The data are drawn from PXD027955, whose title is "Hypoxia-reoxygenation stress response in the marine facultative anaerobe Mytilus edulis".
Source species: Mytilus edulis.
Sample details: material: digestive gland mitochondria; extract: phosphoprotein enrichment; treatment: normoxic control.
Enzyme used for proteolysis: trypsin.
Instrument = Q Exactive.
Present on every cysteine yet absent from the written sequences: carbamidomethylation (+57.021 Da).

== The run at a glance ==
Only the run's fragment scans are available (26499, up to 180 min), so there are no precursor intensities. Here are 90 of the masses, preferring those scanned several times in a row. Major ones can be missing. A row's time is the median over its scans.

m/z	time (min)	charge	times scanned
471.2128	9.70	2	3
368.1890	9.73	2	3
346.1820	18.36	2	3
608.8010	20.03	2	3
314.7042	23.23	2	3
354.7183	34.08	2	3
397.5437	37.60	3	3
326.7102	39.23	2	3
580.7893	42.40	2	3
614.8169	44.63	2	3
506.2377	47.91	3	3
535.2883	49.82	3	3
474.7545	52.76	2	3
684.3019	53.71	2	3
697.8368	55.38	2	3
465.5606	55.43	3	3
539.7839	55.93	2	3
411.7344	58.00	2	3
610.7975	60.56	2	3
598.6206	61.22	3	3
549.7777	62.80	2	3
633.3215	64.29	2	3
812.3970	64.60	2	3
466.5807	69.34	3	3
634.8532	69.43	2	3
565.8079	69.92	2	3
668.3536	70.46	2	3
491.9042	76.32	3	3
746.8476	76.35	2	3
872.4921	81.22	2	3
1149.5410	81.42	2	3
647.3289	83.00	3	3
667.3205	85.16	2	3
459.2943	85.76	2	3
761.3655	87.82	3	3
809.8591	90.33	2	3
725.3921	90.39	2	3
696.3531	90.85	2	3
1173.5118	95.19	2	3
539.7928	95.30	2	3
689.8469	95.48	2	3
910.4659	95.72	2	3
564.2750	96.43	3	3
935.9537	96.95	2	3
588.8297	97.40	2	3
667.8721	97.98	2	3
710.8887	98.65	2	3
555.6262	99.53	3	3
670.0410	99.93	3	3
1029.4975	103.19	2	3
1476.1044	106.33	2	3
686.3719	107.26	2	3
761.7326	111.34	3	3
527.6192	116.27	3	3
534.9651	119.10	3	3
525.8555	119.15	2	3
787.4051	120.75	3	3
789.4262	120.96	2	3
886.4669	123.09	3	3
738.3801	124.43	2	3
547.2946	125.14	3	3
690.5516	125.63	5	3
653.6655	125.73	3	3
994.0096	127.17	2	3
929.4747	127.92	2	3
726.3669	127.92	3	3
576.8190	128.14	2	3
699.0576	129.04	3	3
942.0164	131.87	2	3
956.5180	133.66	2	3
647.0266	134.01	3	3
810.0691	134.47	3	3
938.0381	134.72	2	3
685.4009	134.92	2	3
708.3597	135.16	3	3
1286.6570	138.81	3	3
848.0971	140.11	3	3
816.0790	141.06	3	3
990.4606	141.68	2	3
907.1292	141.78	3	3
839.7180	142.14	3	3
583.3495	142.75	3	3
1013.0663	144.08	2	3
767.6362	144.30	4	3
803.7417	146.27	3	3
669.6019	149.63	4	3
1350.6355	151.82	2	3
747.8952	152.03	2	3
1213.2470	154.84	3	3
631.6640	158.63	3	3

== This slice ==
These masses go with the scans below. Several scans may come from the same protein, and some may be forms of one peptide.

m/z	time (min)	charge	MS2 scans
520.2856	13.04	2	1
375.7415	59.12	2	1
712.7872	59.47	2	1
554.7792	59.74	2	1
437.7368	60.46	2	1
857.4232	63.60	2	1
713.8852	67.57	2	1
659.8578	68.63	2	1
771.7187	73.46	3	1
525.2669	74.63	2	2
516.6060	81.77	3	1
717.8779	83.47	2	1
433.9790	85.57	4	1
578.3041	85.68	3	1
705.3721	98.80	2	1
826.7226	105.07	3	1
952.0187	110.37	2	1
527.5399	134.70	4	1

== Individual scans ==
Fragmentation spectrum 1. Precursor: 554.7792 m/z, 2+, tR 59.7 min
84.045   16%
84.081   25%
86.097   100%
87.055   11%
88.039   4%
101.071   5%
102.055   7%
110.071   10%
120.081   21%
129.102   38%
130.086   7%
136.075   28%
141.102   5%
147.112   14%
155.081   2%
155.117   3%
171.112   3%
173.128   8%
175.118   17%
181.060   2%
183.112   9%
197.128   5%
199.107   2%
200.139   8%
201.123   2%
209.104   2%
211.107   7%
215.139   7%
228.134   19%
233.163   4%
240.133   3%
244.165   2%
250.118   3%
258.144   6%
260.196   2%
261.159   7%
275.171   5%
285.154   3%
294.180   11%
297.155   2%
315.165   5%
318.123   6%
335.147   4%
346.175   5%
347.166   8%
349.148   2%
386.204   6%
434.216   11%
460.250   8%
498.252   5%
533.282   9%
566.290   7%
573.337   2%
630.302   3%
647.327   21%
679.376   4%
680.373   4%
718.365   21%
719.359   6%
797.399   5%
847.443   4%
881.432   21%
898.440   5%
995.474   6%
Labelled peaks: 175.118 [y1]; 335.147 [y2]; 434.216 [y3]; 533.282 [y4]; 647.327 [y5]; 718.365 [y6]; 881.432 [y7]; 995.474 [y8]; 228.134 [b2]; 318.123 [y2-17]; 630.302 [y5-17]; 211.107 [b2-17]; 200.139 [a2]; 285.154 [internal ANV]; 349.148 [internal NYA]; 86.097 [imm L/I]; 87.055 [imm N]; 136.075 [imm Y]
Best hit: LNYANVVCR (99%)
From: LTA (MEDL_63532, A0A8S3V2A9)

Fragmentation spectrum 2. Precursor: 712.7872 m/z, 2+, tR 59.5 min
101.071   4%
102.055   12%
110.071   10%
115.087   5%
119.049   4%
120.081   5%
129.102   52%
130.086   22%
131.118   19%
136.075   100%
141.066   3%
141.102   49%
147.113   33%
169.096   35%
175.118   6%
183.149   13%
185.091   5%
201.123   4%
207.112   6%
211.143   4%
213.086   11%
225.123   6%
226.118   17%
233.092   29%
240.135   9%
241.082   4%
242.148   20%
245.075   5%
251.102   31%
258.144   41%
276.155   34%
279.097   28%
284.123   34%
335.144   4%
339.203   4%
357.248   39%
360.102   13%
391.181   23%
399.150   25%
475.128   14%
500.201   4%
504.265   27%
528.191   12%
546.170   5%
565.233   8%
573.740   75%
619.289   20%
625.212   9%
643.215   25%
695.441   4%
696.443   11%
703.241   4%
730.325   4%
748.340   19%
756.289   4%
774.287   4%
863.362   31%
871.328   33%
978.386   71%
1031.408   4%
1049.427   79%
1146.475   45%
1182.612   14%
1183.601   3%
Labelled peaks: 147.113 [y1]; 276.155 [y2]; 391.181 [y3]; 504.265 [y4]; 619.289 [y5]; 748.340 [y6]; 863.362 [y7]; 978.386 [y8]; 1049.427 [y9]; 1146.475 [y10]; 573.740 [y10^2]; 279.097 [b2]; 129.102 [y1-18]; 130.086 [y1-17]; 258.144 [y2-18]; 730.325 [y6-18]; 1031.408 [y9-18]; 565.233 [y10-17^2]; 251.102 [a2]; 141.102 [internal PA-28]; 169.096 [internal PA]; 185.091 [internal DP-28]; 213.086 [internal DP]; 245.075 [internal DE]; 284.123 [internal DPA]; 360.102 [internal DDE]; 399.150 [internal DPAD]; 475.128 [internal DDED]; 528.191 [internal PADDE]; 643.215 [internal PADDED]; 102.055 [imm E]; 136.075 [imm Y]
Best hit: YDPADDEDLDEK (99%)
From: PRKAR (MEDL_1603, A0A8S3PWV4)

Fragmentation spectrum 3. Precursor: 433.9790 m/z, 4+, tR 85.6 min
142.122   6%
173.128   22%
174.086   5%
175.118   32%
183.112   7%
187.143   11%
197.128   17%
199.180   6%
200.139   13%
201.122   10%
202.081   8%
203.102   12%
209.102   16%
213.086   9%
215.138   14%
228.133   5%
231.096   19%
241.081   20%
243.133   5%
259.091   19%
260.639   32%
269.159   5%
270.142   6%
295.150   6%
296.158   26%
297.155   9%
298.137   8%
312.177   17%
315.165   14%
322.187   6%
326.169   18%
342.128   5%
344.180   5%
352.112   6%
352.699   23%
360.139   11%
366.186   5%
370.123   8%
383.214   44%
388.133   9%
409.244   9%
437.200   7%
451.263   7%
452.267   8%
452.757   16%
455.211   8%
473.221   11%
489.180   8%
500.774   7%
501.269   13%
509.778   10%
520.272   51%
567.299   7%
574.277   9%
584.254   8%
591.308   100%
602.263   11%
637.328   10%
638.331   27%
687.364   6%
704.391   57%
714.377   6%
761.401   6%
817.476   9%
Labelled peaks: 175.118 [y1]; 312.177 [y2]; 383.214 [y3]; 520.272 [y4]; 260.639 [y4^2]; 591.308 [y5]; 296.158 [y5^2]; 704.391 [y6]; 352.699 [y6^2]; 817.476 [y7]; 409.244 [y7^2]; 452.757 [y8^2]; 509.778 [y9^2]; 215.138 [b2]; 344.180 [b3]; 473.221 [b4]; 602.263 [b5]; 295.150 [y2-17]; 366.186 [y3-17]; 574.277 [y5-17]; 687.364 [y6-17]; 500.774 [y9-18^2]; 501.269 [y9-17^2]; 197.128 [b2-18]; 326.169 [b3-18]; 455.211 [b4-18]; 584.254 [b5-18]; 187.143 [a2]; 173.128 [internal SL-28]; 174.086 [internal NS-28]; 183.112 [internal SL-18]; 200.139 [internal LN-28]; 201.122 [internal SL]; 202.081 [internal NS]; 203.102 [internal TE-28]; 209.102 [internal AH]; 213.086 [internal TE-18]; 228.133 [internal LN]; 231.096 [internal TE]; 241.081 [internal EE-18]; 243.133 [internal EL]; 259.091 [internal EE]; 297.155 [internal LNS-18]; 315.165 [internal LNS]; 322.187 [internal IAH]; 342.128 [internal TEE-18]; 360.139 [internal TEE]; 370.123 [internal EEE-18]; 388.133 [internal EEE]; 489.180 [internal TEEE]
Best hit: LTEEELNSLIAHAHR (99%)
From: MICOS complex subunit MIC60 (MEDL_49631, A0A8S3TUH2)

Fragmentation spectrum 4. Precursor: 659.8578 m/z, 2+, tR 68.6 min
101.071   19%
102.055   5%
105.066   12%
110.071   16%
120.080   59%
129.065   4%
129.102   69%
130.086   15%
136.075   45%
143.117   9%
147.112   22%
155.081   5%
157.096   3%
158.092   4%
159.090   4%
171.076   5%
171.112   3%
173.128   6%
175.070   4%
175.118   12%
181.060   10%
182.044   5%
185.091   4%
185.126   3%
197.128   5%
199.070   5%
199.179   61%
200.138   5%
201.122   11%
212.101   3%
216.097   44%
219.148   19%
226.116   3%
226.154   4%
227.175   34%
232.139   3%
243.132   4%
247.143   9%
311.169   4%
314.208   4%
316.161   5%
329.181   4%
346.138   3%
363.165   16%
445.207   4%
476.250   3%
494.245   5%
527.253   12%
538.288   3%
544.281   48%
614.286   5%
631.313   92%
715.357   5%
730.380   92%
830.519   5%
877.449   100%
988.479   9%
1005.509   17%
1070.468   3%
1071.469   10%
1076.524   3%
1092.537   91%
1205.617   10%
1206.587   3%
Labelled peaks: 175.118 [y1]; 232.139 [y2]; 544.281 [y5]; 631.313 [y6]; 316.161 [y6^2]; 730.380 [y7]; 877.449 [y8]; 1005.509 [y9]; 1092.537 [y10]; 1205.617 [y11]; 227.175 [b2]; 314.208 [b3]; 158.092 [y1-17]; 527.253 [y5-17]; 614.286 [y6-17]; 988.479 [y9-17]; 199.179 [a2]; 157.096 [internal SP-28]; 173.128 [internal LS-28]; 185.091 [internal SP]; 201.122 [internal LS]; 212.101 [internal PN]; 216.097 [internal SQ]; 219.148 [internal FV-28]; 247.143 [internal FV]; 311.169 [internal LSQ-18]; 329.181 [internal LSQ]; 363.165 [internal SQF]; 476.250 [internal LSQF]; 101.071 [imm Q]; 120.080 [imm F]
Best hit: ILSQFVSPNTGR (99%)
From: RP-S18 (MEDL_33560, A0A8S3STZ8)

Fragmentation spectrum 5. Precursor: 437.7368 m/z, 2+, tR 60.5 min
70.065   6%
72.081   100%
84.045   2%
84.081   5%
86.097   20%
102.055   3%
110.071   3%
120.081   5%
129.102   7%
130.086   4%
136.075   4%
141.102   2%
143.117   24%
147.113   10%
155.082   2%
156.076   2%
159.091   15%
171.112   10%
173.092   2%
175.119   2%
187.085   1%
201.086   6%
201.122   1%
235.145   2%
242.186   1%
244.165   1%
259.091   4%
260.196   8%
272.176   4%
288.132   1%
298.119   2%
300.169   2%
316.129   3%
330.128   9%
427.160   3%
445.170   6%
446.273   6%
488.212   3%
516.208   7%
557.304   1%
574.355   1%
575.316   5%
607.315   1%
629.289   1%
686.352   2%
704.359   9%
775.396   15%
Labelled peaks: 147.113 [y1]; 260.196 [y2]; 446.273 [y3]; 575.316 [y4]; 704.359 [y5]; 775.396 [y6]; 171.112 [b2]; 129.102 [y1-18]; 130.086 [y1-17]; 242.186 [y2-18]; 557.304 [y4-18]; 686.352 [y5-18]; 143.117 [a2]; 173.092 [internal AE-28]; 201.086 [internal AE]; 259.091 [internal EE]; 272.176 [internal WI-28]; 288.132 [internal EW-28]; 298.119 [internal EW-18]; 300.169 [internal WI]; 316.129 [internal EW]; 330.128 [internal AEE]; 427.160 [internal EEW-18]; 445.170 [internal EEW]; 516.208 [internal AEEW]; 72.081 [imm V]; 84.045 [imm E-18]; 84.081 [imm K-17]; 86.097 [imm L/I]; 102.055 [imm E]; 159.091 [imm W]
Best hit: VAEEWIK (99%)
From: MICOS complex subunit MIC60 (MEDL_49631, A0A8S3TUH2)

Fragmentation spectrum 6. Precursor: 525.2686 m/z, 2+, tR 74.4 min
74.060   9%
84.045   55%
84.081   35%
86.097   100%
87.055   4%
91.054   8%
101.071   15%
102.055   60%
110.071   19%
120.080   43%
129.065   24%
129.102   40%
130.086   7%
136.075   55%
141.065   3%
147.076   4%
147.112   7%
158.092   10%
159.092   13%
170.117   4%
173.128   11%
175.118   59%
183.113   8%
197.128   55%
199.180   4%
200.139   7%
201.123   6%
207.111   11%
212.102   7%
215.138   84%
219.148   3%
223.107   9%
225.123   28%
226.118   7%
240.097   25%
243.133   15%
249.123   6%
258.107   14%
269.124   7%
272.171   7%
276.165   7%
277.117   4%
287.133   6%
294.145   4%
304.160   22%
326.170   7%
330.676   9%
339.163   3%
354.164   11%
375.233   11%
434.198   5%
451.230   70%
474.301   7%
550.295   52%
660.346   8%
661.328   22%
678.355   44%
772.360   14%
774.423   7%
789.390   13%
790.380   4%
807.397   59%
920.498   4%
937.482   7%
Labelled peaks: 175.118 [y1]; 304.160 [y2]; 451.230 [y3]; 550.295 [y4]; 678.355 [y5]; 807.397 [y6]; 243.133 [b2]; 158.092 [y1-17]; 287.133 [y2-17]; 434.198 [y3-17]; 660.346 [y5-18]; 661.328 [y5-17]; 330.676 [y5-18^2]; 789.390 [y6-18]; 790.380 [y6-17]; 225.123 [b2-18]; 354.164 [b3-18]; 102.055 [a1]; 215.138 [a2]; 240.097 [internal EQ-18]; 249.123 [internal FE-28]; 258.107 [internal EQ]; 277.117 [internal FE]; 84.045 [imm E-18]; 86.097 [imm L/I]; 101.071 [imm Q]; 120.080 [imm F]
Best hit: ELEQVFER (99%)
From: MICOS complex subunit MIC60 (MEDL_49631, A0A8S3TUH2)

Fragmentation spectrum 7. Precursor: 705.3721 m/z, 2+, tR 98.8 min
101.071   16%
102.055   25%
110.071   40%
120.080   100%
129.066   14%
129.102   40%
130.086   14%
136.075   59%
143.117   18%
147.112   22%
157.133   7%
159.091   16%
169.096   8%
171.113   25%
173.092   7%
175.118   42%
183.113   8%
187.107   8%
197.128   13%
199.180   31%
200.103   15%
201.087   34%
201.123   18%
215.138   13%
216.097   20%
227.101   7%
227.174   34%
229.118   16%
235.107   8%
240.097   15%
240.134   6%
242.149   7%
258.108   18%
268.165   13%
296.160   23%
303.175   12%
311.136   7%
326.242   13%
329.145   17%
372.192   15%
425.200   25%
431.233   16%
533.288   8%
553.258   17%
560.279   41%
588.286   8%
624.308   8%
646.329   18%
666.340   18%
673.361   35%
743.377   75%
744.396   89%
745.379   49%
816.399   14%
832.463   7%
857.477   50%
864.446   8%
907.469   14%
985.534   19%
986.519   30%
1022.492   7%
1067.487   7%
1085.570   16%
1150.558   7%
Labelled peaks: 175.118 [y1]; 303.175 [y2]; 431.233 [y3]; 560.279 [y4]; 673.361 [y5]; 744.396 [y6]; 857.477 [y7]; 985.534 [y8]; 296.160 [b3]; 425.200 [b4]; 553.258 [b5]; 666.340 [b6]; 832.463 [b8-18]; 197.128 [a2]; 268.165 [a3]; 311.136 [internal AEQ-18]; 329.145 [internal AEQ]; 101.071 [imm Q]; 102.055 [imm E]
Best hit: (-17.03)-QLAEQIALEQQR (99%)
From: MICOS complex subunit MIC60 (MEDL_49631, A0A8S3TUH2)

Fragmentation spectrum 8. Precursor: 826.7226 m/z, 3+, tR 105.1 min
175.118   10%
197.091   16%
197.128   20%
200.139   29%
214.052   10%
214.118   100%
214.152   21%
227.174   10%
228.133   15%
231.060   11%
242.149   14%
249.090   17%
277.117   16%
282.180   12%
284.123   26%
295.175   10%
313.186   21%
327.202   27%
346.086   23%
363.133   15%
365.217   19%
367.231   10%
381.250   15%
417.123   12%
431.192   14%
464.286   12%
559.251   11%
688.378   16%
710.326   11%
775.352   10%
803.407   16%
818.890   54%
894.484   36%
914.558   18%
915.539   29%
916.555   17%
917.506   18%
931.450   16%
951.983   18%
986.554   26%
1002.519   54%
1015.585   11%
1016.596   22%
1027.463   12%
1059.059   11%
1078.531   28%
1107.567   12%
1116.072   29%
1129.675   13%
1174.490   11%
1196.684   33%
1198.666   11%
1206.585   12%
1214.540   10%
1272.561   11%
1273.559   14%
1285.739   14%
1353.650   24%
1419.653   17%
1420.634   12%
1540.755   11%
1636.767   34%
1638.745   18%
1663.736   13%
Labelled peaks: 365.217 [y3]; 464.286 [y4]; 688.378 [y6]; 803.407 [y7]; 931.450 [y8]; 1078.531 [y9]; 1206.585 [y10]; 1353.650 [y11]; 1636.767 [y14]; 818.890 [y14^2]; 214.118 [b2]; 327.202 [b3]; 1272.561 [b12]; 200.139 [y2-18]; 197.091 [b2-17]; 284.123 [internal DAP]; 346.086 [internal DDD]; 417.123 [internal DDDA]; 431.192 [internal PGEF]; 559.251 [internal PGEFQ]; 1273.559 [b12 M+1]
Best hit: VNIVDDDAPGEFQFQDSHVFAK (99%)
From: SLC8A (MEDL_55298, A0A8S3ULF6)

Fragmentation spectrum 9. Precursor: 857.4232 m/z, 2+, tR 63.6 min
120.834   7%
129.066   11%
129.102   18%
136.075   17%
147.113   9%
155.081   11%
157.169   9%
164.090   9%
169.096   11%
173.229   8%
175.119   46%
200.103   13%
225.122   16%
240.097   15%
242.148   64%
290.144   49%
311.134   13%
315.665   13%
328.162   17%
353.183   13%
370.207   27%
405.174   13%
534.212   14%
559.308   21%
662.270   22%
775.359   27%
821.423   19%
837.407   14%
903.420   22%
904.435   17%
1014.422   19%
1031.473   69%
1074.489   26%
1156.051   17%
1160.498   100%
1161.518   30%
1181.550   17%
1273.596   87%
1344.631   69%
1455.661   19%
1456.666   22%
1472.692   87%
Labelled peaks: 175.119 [y1]; 290.144 [y2]; 405.174 [y3]; 534.212 [y4]; 662.270 [y5]; 775.359 [y6]; 903.420 [y7]; 1031.473 [y8]; 1273.596 [y10]; 1344.631 [y11]; 1472.692 [y12]; 242.148 [b2]; 370.207 [b3]; 1455.661 [y12-17]; 225.122 [b2-17]; 353.183 [b3-17]; 200.103 [internal QA]; 328.162 [internal QQA]; 1456.666 [y12-17 M+1]
Best hit: IQQALEQQIQEDDR (99%)
From: MICOS complex subunit MIC60 (MEDL_49631, A0A8S3TUH2)

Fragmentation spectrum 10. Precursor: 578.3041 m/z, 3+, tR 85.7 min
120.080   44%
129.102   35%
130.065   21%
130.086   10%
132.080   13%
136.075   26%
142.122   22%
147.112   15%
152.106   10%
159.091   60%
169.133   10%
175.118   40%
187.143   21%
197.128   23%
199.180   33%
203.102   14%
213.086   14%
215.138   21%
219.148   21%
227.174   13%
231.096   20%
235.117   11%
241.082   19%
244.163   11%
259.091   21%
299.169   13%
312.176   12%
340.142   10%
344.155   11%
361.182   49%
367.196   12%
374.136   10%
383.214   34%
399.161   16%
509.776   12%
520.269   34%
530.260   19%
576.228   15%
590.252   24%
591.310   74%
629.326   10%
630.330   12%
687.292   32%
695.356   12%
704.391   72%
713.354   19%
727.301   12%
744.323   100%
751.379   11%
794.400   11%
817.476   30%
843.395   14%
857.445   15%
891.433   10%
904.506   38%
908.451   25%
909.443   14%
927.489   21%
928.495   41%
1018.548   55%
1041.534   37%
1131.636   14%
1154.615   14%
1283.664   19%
Same neutral mass as scan 3, in a different charge state and at about the same time. The peaks in common include scan 3's y1, y2, y3, y4, y5, y6, y7 and y9^2.
Labelled peaks: 175.118 [y1]; 312.176 [y2]; 383.214 [y3]; 520.269 [y4]; 591.310 [y5]; 704.391 [y6]; 817.476 [y7]; 904.506 [y8]; 1018.548 [y9]; 509.776 [y9^2]; 1131.636 [y10]; 695.356 [y12^2]; 215.138 [b2]; 197.128 [b2-18]; 187.143 [a2]
Best hit: LTEEELNSLIAHAHR (99%)
From: MICOS complex subunit MIC60 (MEDL_49631, A0A8S3TUH2)
Likely also present: TKEPHTYLAIEWVGPNDGER, charge 4, m/z 578.79; its peaks: 361.182 [y3]; 590.252 [y5]; 744.323 [y7]; 843.395 [y8]; 1041.534 [b9]; 1154.615 [b10]; 1283.664 [b11]

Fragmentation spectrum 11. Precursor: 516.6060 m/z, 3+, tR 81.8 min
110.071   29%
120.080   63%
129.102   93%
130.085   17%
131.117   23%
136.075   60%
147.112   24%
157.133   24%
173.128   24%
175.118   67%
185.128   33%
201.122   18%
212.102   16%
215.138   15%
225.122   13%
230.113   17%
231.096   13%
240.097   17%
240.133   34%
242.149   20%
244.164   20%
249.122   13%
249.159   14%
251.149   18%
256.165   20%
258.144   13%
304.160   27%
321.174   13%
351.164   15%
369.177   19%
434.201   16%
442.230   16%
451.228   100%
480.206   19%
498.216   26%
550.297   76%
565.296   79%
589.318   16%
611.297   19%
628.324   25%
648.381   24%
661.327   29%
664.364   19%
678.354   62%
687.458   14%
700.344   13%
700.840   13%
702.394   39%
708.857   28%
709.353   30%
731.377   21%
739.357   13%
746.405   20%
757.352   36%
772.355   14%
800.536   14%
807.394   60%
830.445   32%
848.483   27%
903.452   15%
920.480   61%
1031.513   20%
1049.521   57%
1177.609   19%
Relative to scan 6, the neutral mass is about 498.27 Da heavier. Shared peaks include scan 6's y1, y2, y3, y4, y5 and y6.
Labelled peaks: 175.118 [y1]; 304.160 [y2]; 451.228 [y3]; 550.297 [y4]; 678.354 [y5]; 807.394 [y6]; 920.480 [y7]; 1049.521 [y8]; 1177.609 [y9]; 242.149 [b2]; 628.324 [b5]; 434.201 [y3-17]; 661.327 [y5-17]; 903.452 [y7-17]; 1031.513 [y8-18]; 708.857 [y11-18^2]; 709.353 [y11-17^2]; 225.122 [b2-17]; 611.297 [b5-17]; 240.133 [internal EK-18]; 258.144 [internal EK]; 120.080 [imm F]
Best hit: IQEKELEQVFER (99%)
From: MICOS complex subunit MIC60 (MEDL_49631, A0A8S3TUH2)

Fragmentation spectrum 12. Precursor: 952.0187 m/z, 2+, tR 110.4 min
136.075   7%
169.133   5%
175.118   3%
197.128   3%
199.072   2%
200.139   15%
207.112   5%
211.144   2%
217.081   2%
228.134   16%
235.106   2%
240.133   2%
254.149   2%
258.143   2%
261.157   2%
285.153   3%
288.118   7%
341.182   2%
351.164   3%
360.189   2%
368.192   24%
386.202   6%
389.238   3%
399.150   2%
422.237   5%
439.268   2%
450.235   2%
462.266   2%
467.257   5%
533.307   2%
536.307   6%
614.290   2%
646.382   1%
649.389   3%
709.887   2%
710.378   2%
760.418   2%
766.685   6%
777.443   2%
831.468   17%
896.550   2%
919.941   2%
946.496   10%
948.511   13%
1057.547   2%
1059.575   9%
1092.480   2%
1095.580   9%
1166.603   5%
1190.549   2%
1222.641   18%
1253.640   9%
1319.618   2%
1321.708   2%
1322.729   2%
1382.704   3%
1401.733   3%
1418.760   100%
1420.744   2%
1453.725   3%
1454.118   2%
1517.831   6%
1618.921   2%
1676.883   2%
Labelled peaks: 175.118 [y1]; 462.266 [y4]; 533.307 [y5]; 646.382 [y6]; 831.468 [y8]; 946.496 [y9]; 1059.575 [y10]; 1222.641 [y11]; 1321.708 [y12]; 1418.760 [y13]; 709.887 [y13^2]; 1517.831 [y14]; 228.134 [b2]; 285.153 [b3]; 386.202 [b4]; 1401.733 [y13-17]; 368.192 [b4-18]; 467.257 [b5-18]; 200.139 [a2]; 169.133 [internal VP-28]; 197.128 [internal VP]; 240.133 [internal GTV-18]; 258.143 [internal GTV]; 360.189 [internal PVY]; 136.075 [imm Y]
Best hit: NLGTVPVYLDANLASTVR (99%)
From: SURF1-like protein (MEDL_15462, A0A8S3QVN2)
Likely also present: AYSEAESAFGNGALFLEK, charge 2, m/z 952.45; its peaks: 235.106 [b2]; 389.238 [y3]; 536.307 [y4]; 649.389 [y5]; 777.443 [y7]; 948.511 [y9]; 1095.580 [y10]; 1453.725 [y14]

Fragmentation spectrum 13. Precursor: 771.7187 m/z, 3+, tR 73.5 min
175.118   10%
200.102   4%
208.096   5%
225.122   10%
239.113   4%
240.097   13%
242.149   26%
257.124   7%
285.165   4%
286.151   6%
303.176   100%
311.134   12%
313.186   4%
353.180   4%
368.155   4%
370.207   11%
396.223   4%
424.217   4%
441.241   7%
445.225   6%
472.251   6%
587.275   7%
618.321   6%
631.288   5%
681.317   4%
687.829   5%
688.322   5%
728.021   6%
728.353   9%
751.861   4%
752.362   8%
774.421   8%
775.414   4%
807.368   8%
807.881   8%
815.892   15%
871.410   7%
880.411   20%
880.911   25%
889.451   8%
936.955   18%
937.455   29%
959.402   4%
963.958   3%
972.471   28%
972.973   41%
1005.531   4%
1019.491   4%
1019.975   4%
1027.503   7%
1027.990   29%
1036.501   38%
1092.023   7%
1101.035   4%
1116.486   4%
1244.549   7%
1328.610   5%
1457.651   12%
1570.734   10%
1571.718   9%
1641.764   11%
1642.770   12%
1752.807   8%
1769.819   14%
Relative to scan 9, the neutral mass is about 599.30 Da heavier. The peaks in common include scan 9's b2, b3 and y1. Shifted by that mass: scan 9's y2 to 889.451 (y7 here).
Labelled peaks: 175.118 [y1]; 303.176 [y2]; 618.321 [y5]; 774.421 [y6]; 889.451 [y7]; 445.225 [y7^2]; 631.288 [y10^2]; 687.829 [y11^2]; 751.861 [y12^2]; 815.892 [y13^2]; 880.411 [y14^2]; 936.955 [y15^2]; 972.471 [y16^2]; 1036.501 [y17^2]; 242.149 [b2]; 370.207 [b3]; 441.241 [b4]; 285.165 [y2-18]; 286.151 [y2-17]; 1116.486 [y9-17]; 1244.549 [y10-17]; 807.368 [y13-17^2]; 871.410 [y14-18^2]; 963.958 [y16-17^2]; 1027.503 [y17-18^2]; 1027.990 [y17-17^2]; 1092.023 [y18-17^2]; 225.122 [b2-17]; 353.180 [b3-17]; 424.217 [b4-17]; 200.102 [internal QA]; 257.124 [internal QQ]; 313.186 [internal QAL]; 472.251 [internal DRLS]; 880.911 [y14^2 M+1]; 937.455 [y15^2 M+1]; 972.973 [y16^2 M+1]
Best hit: IQQALEQQIQEDDRLSDQR (99%)
From: MICOS complex subunit MIC60 (MEDL_49631, A0A8S3TUH2)

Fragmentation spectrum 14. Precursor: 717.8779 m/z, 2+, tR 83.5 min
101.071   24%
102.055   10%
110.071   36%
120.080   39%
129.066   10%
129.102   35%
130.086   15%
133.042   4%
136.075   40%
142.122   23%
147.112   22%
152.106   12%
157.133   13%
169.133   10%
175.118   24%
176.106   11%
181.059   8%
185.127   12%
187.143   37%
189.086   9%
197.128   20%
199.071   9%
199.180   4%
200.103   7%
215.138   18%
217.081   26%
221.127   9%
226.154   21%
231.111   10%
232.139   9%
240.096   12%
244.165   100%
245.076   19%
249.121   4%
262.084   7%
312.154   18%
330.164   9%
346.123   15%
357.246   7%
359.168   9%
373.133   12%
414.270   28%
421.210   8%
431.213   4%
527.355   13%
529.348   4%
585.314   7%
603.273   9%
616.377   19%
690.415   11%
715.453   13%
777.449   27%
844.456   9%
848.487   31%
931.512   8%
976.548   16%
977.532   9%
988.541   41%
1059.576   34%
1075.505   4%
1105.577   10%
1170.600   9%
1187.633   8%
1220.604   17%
Labelled peaks: 147.112 [y1]; 244.165 [y2]; 357.246 [y3]; 414.270 [y4]; 527.355 [y5]; 690.415 [y6]; 777.449 [y7]; 848.487 [y8]; 976.548 [y9]; 1105.577 [y10]; 1220.604 [y11]; 215.138 [b2]; 330.164 [b3]; 129.102 [y1-18]; 130.086 [y1-17]; 226.154 [y2-18]; 197.128 [b2-18]; 312.154 [b3-18]; 187.143 [a2]; 189.086 [internal TD-28]; 199.071 [internal TD-18]; 200.103 [internal QA]; 217.081 [internal TD]; 245.076 [internal DE]; 346.123 [internal TDE]; 373.133 [internal DEQ]; 421.210 [internal SYLG]; 101.071 [imm Q]; 102.055 [imm E]; 136.075 [imm Y]
Best hit: LTDEQASYLGLPK (99%)
From: Adenosylhomocysteinase (MEDL_3102, A0A8S3PV29)

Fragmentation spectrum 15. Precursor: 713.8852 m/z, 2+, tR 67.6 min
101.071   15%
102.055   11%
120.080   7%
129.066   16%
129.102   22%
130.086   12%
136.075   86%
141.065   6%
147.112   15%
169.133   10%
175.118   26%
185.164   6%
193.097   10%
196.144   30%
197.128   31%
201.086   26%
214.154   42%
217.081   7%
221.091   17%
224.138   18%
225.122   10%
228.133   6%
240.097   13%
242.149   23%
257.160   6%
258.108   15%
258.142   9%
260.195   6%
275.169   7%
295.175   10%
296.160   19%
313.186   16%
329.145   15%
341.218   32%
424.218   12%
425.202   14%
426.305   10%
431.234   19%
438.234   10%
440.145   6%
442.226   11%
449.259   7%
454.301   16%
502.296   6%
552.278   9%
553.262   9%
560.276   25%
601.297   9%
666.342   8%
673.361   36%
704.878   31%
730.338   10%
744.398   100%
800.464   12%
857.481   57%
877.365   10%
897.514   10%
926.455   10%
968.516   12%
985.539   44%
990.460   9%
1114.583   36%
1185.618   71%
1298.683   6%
Relative to scan 7, the neutral mass is about 17.03 Da heavier. Recurring here: that scan's y1, y3, y4, y5, y6, y7 and y8. Moved by the same mass: scan 7's b3 to 313.186, b4 to 442.226.
Labelled peaks: 175.118 [y1]; 431.234 [y3]; 560.276 [y4]; 673.361 [y5]; 744.398 [y6]; 857.481 [y7]; 985.539 [y8]; 1114.583 [y9]; 1185.618 [y10]; 242.149 [b2]; 313.186 [b3]; 442.226 [b4]; 968.516 [y8-17]; 224.138 [b2-18]; 225.122 [b2-17]; 295.175 [b3-18]; 296.160 [b3-17]; 424.218 [b4-18]; 425.202 [b4-17]; 552.278 [b5-18]; 553.262 [b5-17]; 666.342 [b6-17]; 101.071 [a1]; 214.154 [a2]; 704.878 [parent-18^2]; 201.086 [internal AE]; 240.097 [internal EQ-18]; 258.108 [internal EQ]; 329.145 [internal AEQ]; 102.055 [imm E]
Best hit: QLAEQIALEQQR (99%)
From: MICOS complex subunit MIC60 (MEDL_49631, A0A8S3TUH2)

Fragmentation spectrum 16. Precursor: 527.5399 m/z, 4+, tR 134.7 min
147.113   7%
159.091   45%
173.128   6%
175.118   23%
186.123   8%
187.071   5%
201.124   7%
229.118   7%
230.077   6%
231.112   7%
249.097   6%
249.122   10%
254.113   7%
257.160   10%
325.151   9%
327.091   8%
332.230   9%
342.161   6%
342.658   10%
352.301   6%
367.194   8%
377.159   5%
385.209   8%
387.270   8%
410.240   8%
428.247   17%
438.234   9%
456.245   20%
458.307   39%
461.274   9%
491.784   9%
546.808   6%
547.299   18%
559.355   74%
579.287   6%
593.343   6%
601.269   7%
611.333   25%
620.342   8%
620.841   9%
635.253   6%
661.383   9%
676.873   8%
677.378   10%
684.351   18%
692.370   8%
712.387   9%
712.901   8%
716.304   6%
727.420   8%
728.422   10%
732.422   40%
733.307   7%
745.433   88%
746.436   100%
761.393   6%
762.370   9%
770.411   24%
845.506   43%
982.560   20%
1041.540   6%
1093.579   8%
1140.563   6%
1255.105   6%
Labelled peaks: 147.113 [y1]; 332.230 [y3]; 461.274 [y4]; 661.383 [y6]; 732.422 [y7]; 845.506 [y8]; 982.560 [y9]; 491.784 [y9^2]; 620.342 [y11^2]; 676.873 [y12^2]; 712.387 [y13^2]; 456.245 [b5]; 684.351 [b7]; 1093.579 [y10-17]; 546.808 [y10-18^2]; 547.299 [y10-17^2]; 611.333 [y11-18^2]; 761.393 [y14-17^2]; 325.151 [b4-18]; 438.234 [b5-18]; 428.247 [a5]; 385.209 [internal PSSL]; 620.841 [y11^2 M+1]; 677.378 [y12^2 M+1]
Best hit: APSSLLDALEQHLASLEGKK (99%)
From: PICALM (MEDL_50572, A0A8S3U662)

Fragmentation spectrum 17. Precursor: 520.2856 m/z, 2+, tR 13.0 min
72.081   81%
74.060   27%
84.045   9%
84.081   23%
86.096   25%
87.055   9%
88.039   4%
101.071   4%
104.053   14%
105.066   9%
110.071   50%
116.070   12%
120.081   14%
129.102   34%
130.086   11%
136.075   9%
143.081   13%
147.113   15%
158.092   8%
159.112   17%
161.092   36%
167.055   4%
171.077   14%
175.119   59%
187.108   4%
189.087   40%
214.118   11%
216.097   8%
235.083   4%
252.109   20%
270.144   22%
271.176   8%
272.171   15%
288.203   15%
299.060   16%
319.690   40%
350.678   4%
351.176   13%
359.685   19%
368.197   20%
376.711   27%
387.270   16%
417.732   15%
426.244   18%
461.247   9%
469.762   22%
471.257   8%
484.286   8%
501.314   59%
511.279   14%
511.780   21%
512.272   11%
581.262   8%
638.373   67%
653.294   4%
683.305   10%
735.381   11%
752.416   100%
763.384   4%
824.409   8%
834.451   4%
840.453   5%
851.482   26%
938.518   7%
Labelled peaks: 175.119 [y1]; 288.203 [y2]; 387.270 [y3]; 501.314 [y4]; 638.373 [y5]; 319.690 [y5^2]; 752.416 [y6]; 376.711 [y6^2]; 851.482 [y7]; 426.244 [y7^2]; 938.518 [y8]; 469.762 [y8^2]; 189.087 [b2]; 653.294 [b6]; 158.092 [y1-17]; 271.176 [y2-17]; 484.286 [y4-17]; 735.381 [y6-17]; 368.197 [y6-17^2]; 834.451 [y7-17]; 417.732 [y7-17^2]; 461.247 [y8-17^2]; 171.077 [b2-18]; 270.144 [b3-18]; 74.060 [a1]; 161.092 [a2]; 511.279 [parent-18^2]; 159.112 [internal SV-28]; 187.108 [internal SV]; 214.118 [internal VN]; 252.109 [internal NH]; 351.176 [internal VNH]; 72.081 [imm V]; 86.096 [imm L/I]; 87.055 [imm N]; 110.071 [imm H]
Best hit: TSVNHNVIR (75%)

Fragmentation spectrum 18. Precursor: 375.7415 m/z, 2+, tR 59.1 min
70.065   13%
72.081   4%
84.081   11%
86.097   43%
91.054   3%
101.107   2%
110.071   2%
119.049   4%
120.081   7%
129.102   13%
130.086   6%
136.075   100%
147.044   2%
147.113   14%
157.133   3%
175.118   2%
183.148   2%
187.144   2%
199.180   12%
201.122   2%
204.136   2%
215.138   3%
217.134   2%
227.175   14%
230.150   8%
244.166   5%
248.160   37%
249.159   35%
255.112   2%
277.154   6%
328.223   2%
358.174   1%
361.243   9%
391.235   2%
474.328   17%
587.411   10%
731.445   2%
Labelled peaks: no assignments
Best hit: no reliable match

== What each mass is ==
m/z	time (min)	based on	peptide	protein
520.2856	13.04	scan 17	TSVNHNVIR (uncertain)	-
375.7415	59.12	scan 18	unlabelled	-
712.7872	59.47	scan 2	YDPADDEDLDEK	PRKAR (A0A8S3PWV4)
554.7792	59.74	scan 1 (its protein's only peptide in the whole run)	LNYANVVCR	LTA (A0A8S3V2A9) (rests on one peptide)
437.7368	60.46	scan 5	VAEEWIK	MICOS complex subunit MIC60 (A0A8S3TUH2)
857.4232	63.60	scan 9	IQQALEQQIQEDDR	MICOS complex subunit MIC60 (A0A8S3TUH2)
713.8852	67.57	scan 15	QLAEQIALEQQR	MICOS complex subunit MIC60 (A0A8S3TUH2)
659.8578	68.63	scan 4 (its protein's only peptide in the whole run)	ILSQFVSPNTGR	RP-S18 (A0A8S3STZ8) (rests on one peptide)
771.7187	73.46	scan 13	IQQALEQQIQEDDRLSDQR	MICOS complex subunit MIC60 (A0A8S3TUH2)
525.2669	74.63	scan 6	ELEQVFER	MICOS complex subunit MIC60 (A0A8S3TUH2)
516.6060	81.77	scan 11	IQEKELEQVFER	MICOS complex subunit MIC60 (A0A8S3TUH2)
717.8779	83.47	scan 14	LTDEQASYLGLPK	Adenosylhomocysteinase (A0A8S3PV29)
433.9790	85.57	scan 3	LTEEELNSLIAHAHR	MICOS complex subunit MIC60 (A0A8S3TUH2)
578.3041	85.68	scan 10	LTEEELNSLIAHAHR	MICOS complex subunit MIC60 (A0A8S3TUH2)
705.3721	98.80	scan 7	(-17.03)-QLAEQIALEQQR	MICOS complex subunit MIC60 (A0A8S3TUH2)
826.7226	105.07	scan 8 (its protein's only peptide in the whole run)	VNIVDDDAPGEFQFQDSHVFAK	SLC8A (A0A8S3ULF6) (rests on one peptide)
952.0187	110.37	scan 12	NLGTVPVYLDANLASTVR	SURF1-like protein (A0A8S3QVN2)
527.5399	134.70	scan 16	APSSLLDALEQHLASLEGKK	PICALM (A0A8S3U662)

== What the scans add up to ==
- Scans 3, 5, 6, 7, 9, 10, 11, 13 and 15: 7 peptides of MICOS complex subunit MIC60 (MEDL_49631, A0A8S3TUH2). These scans cover residues 351-365, 373-403, 455-466 and 670-676 of its 704 residues.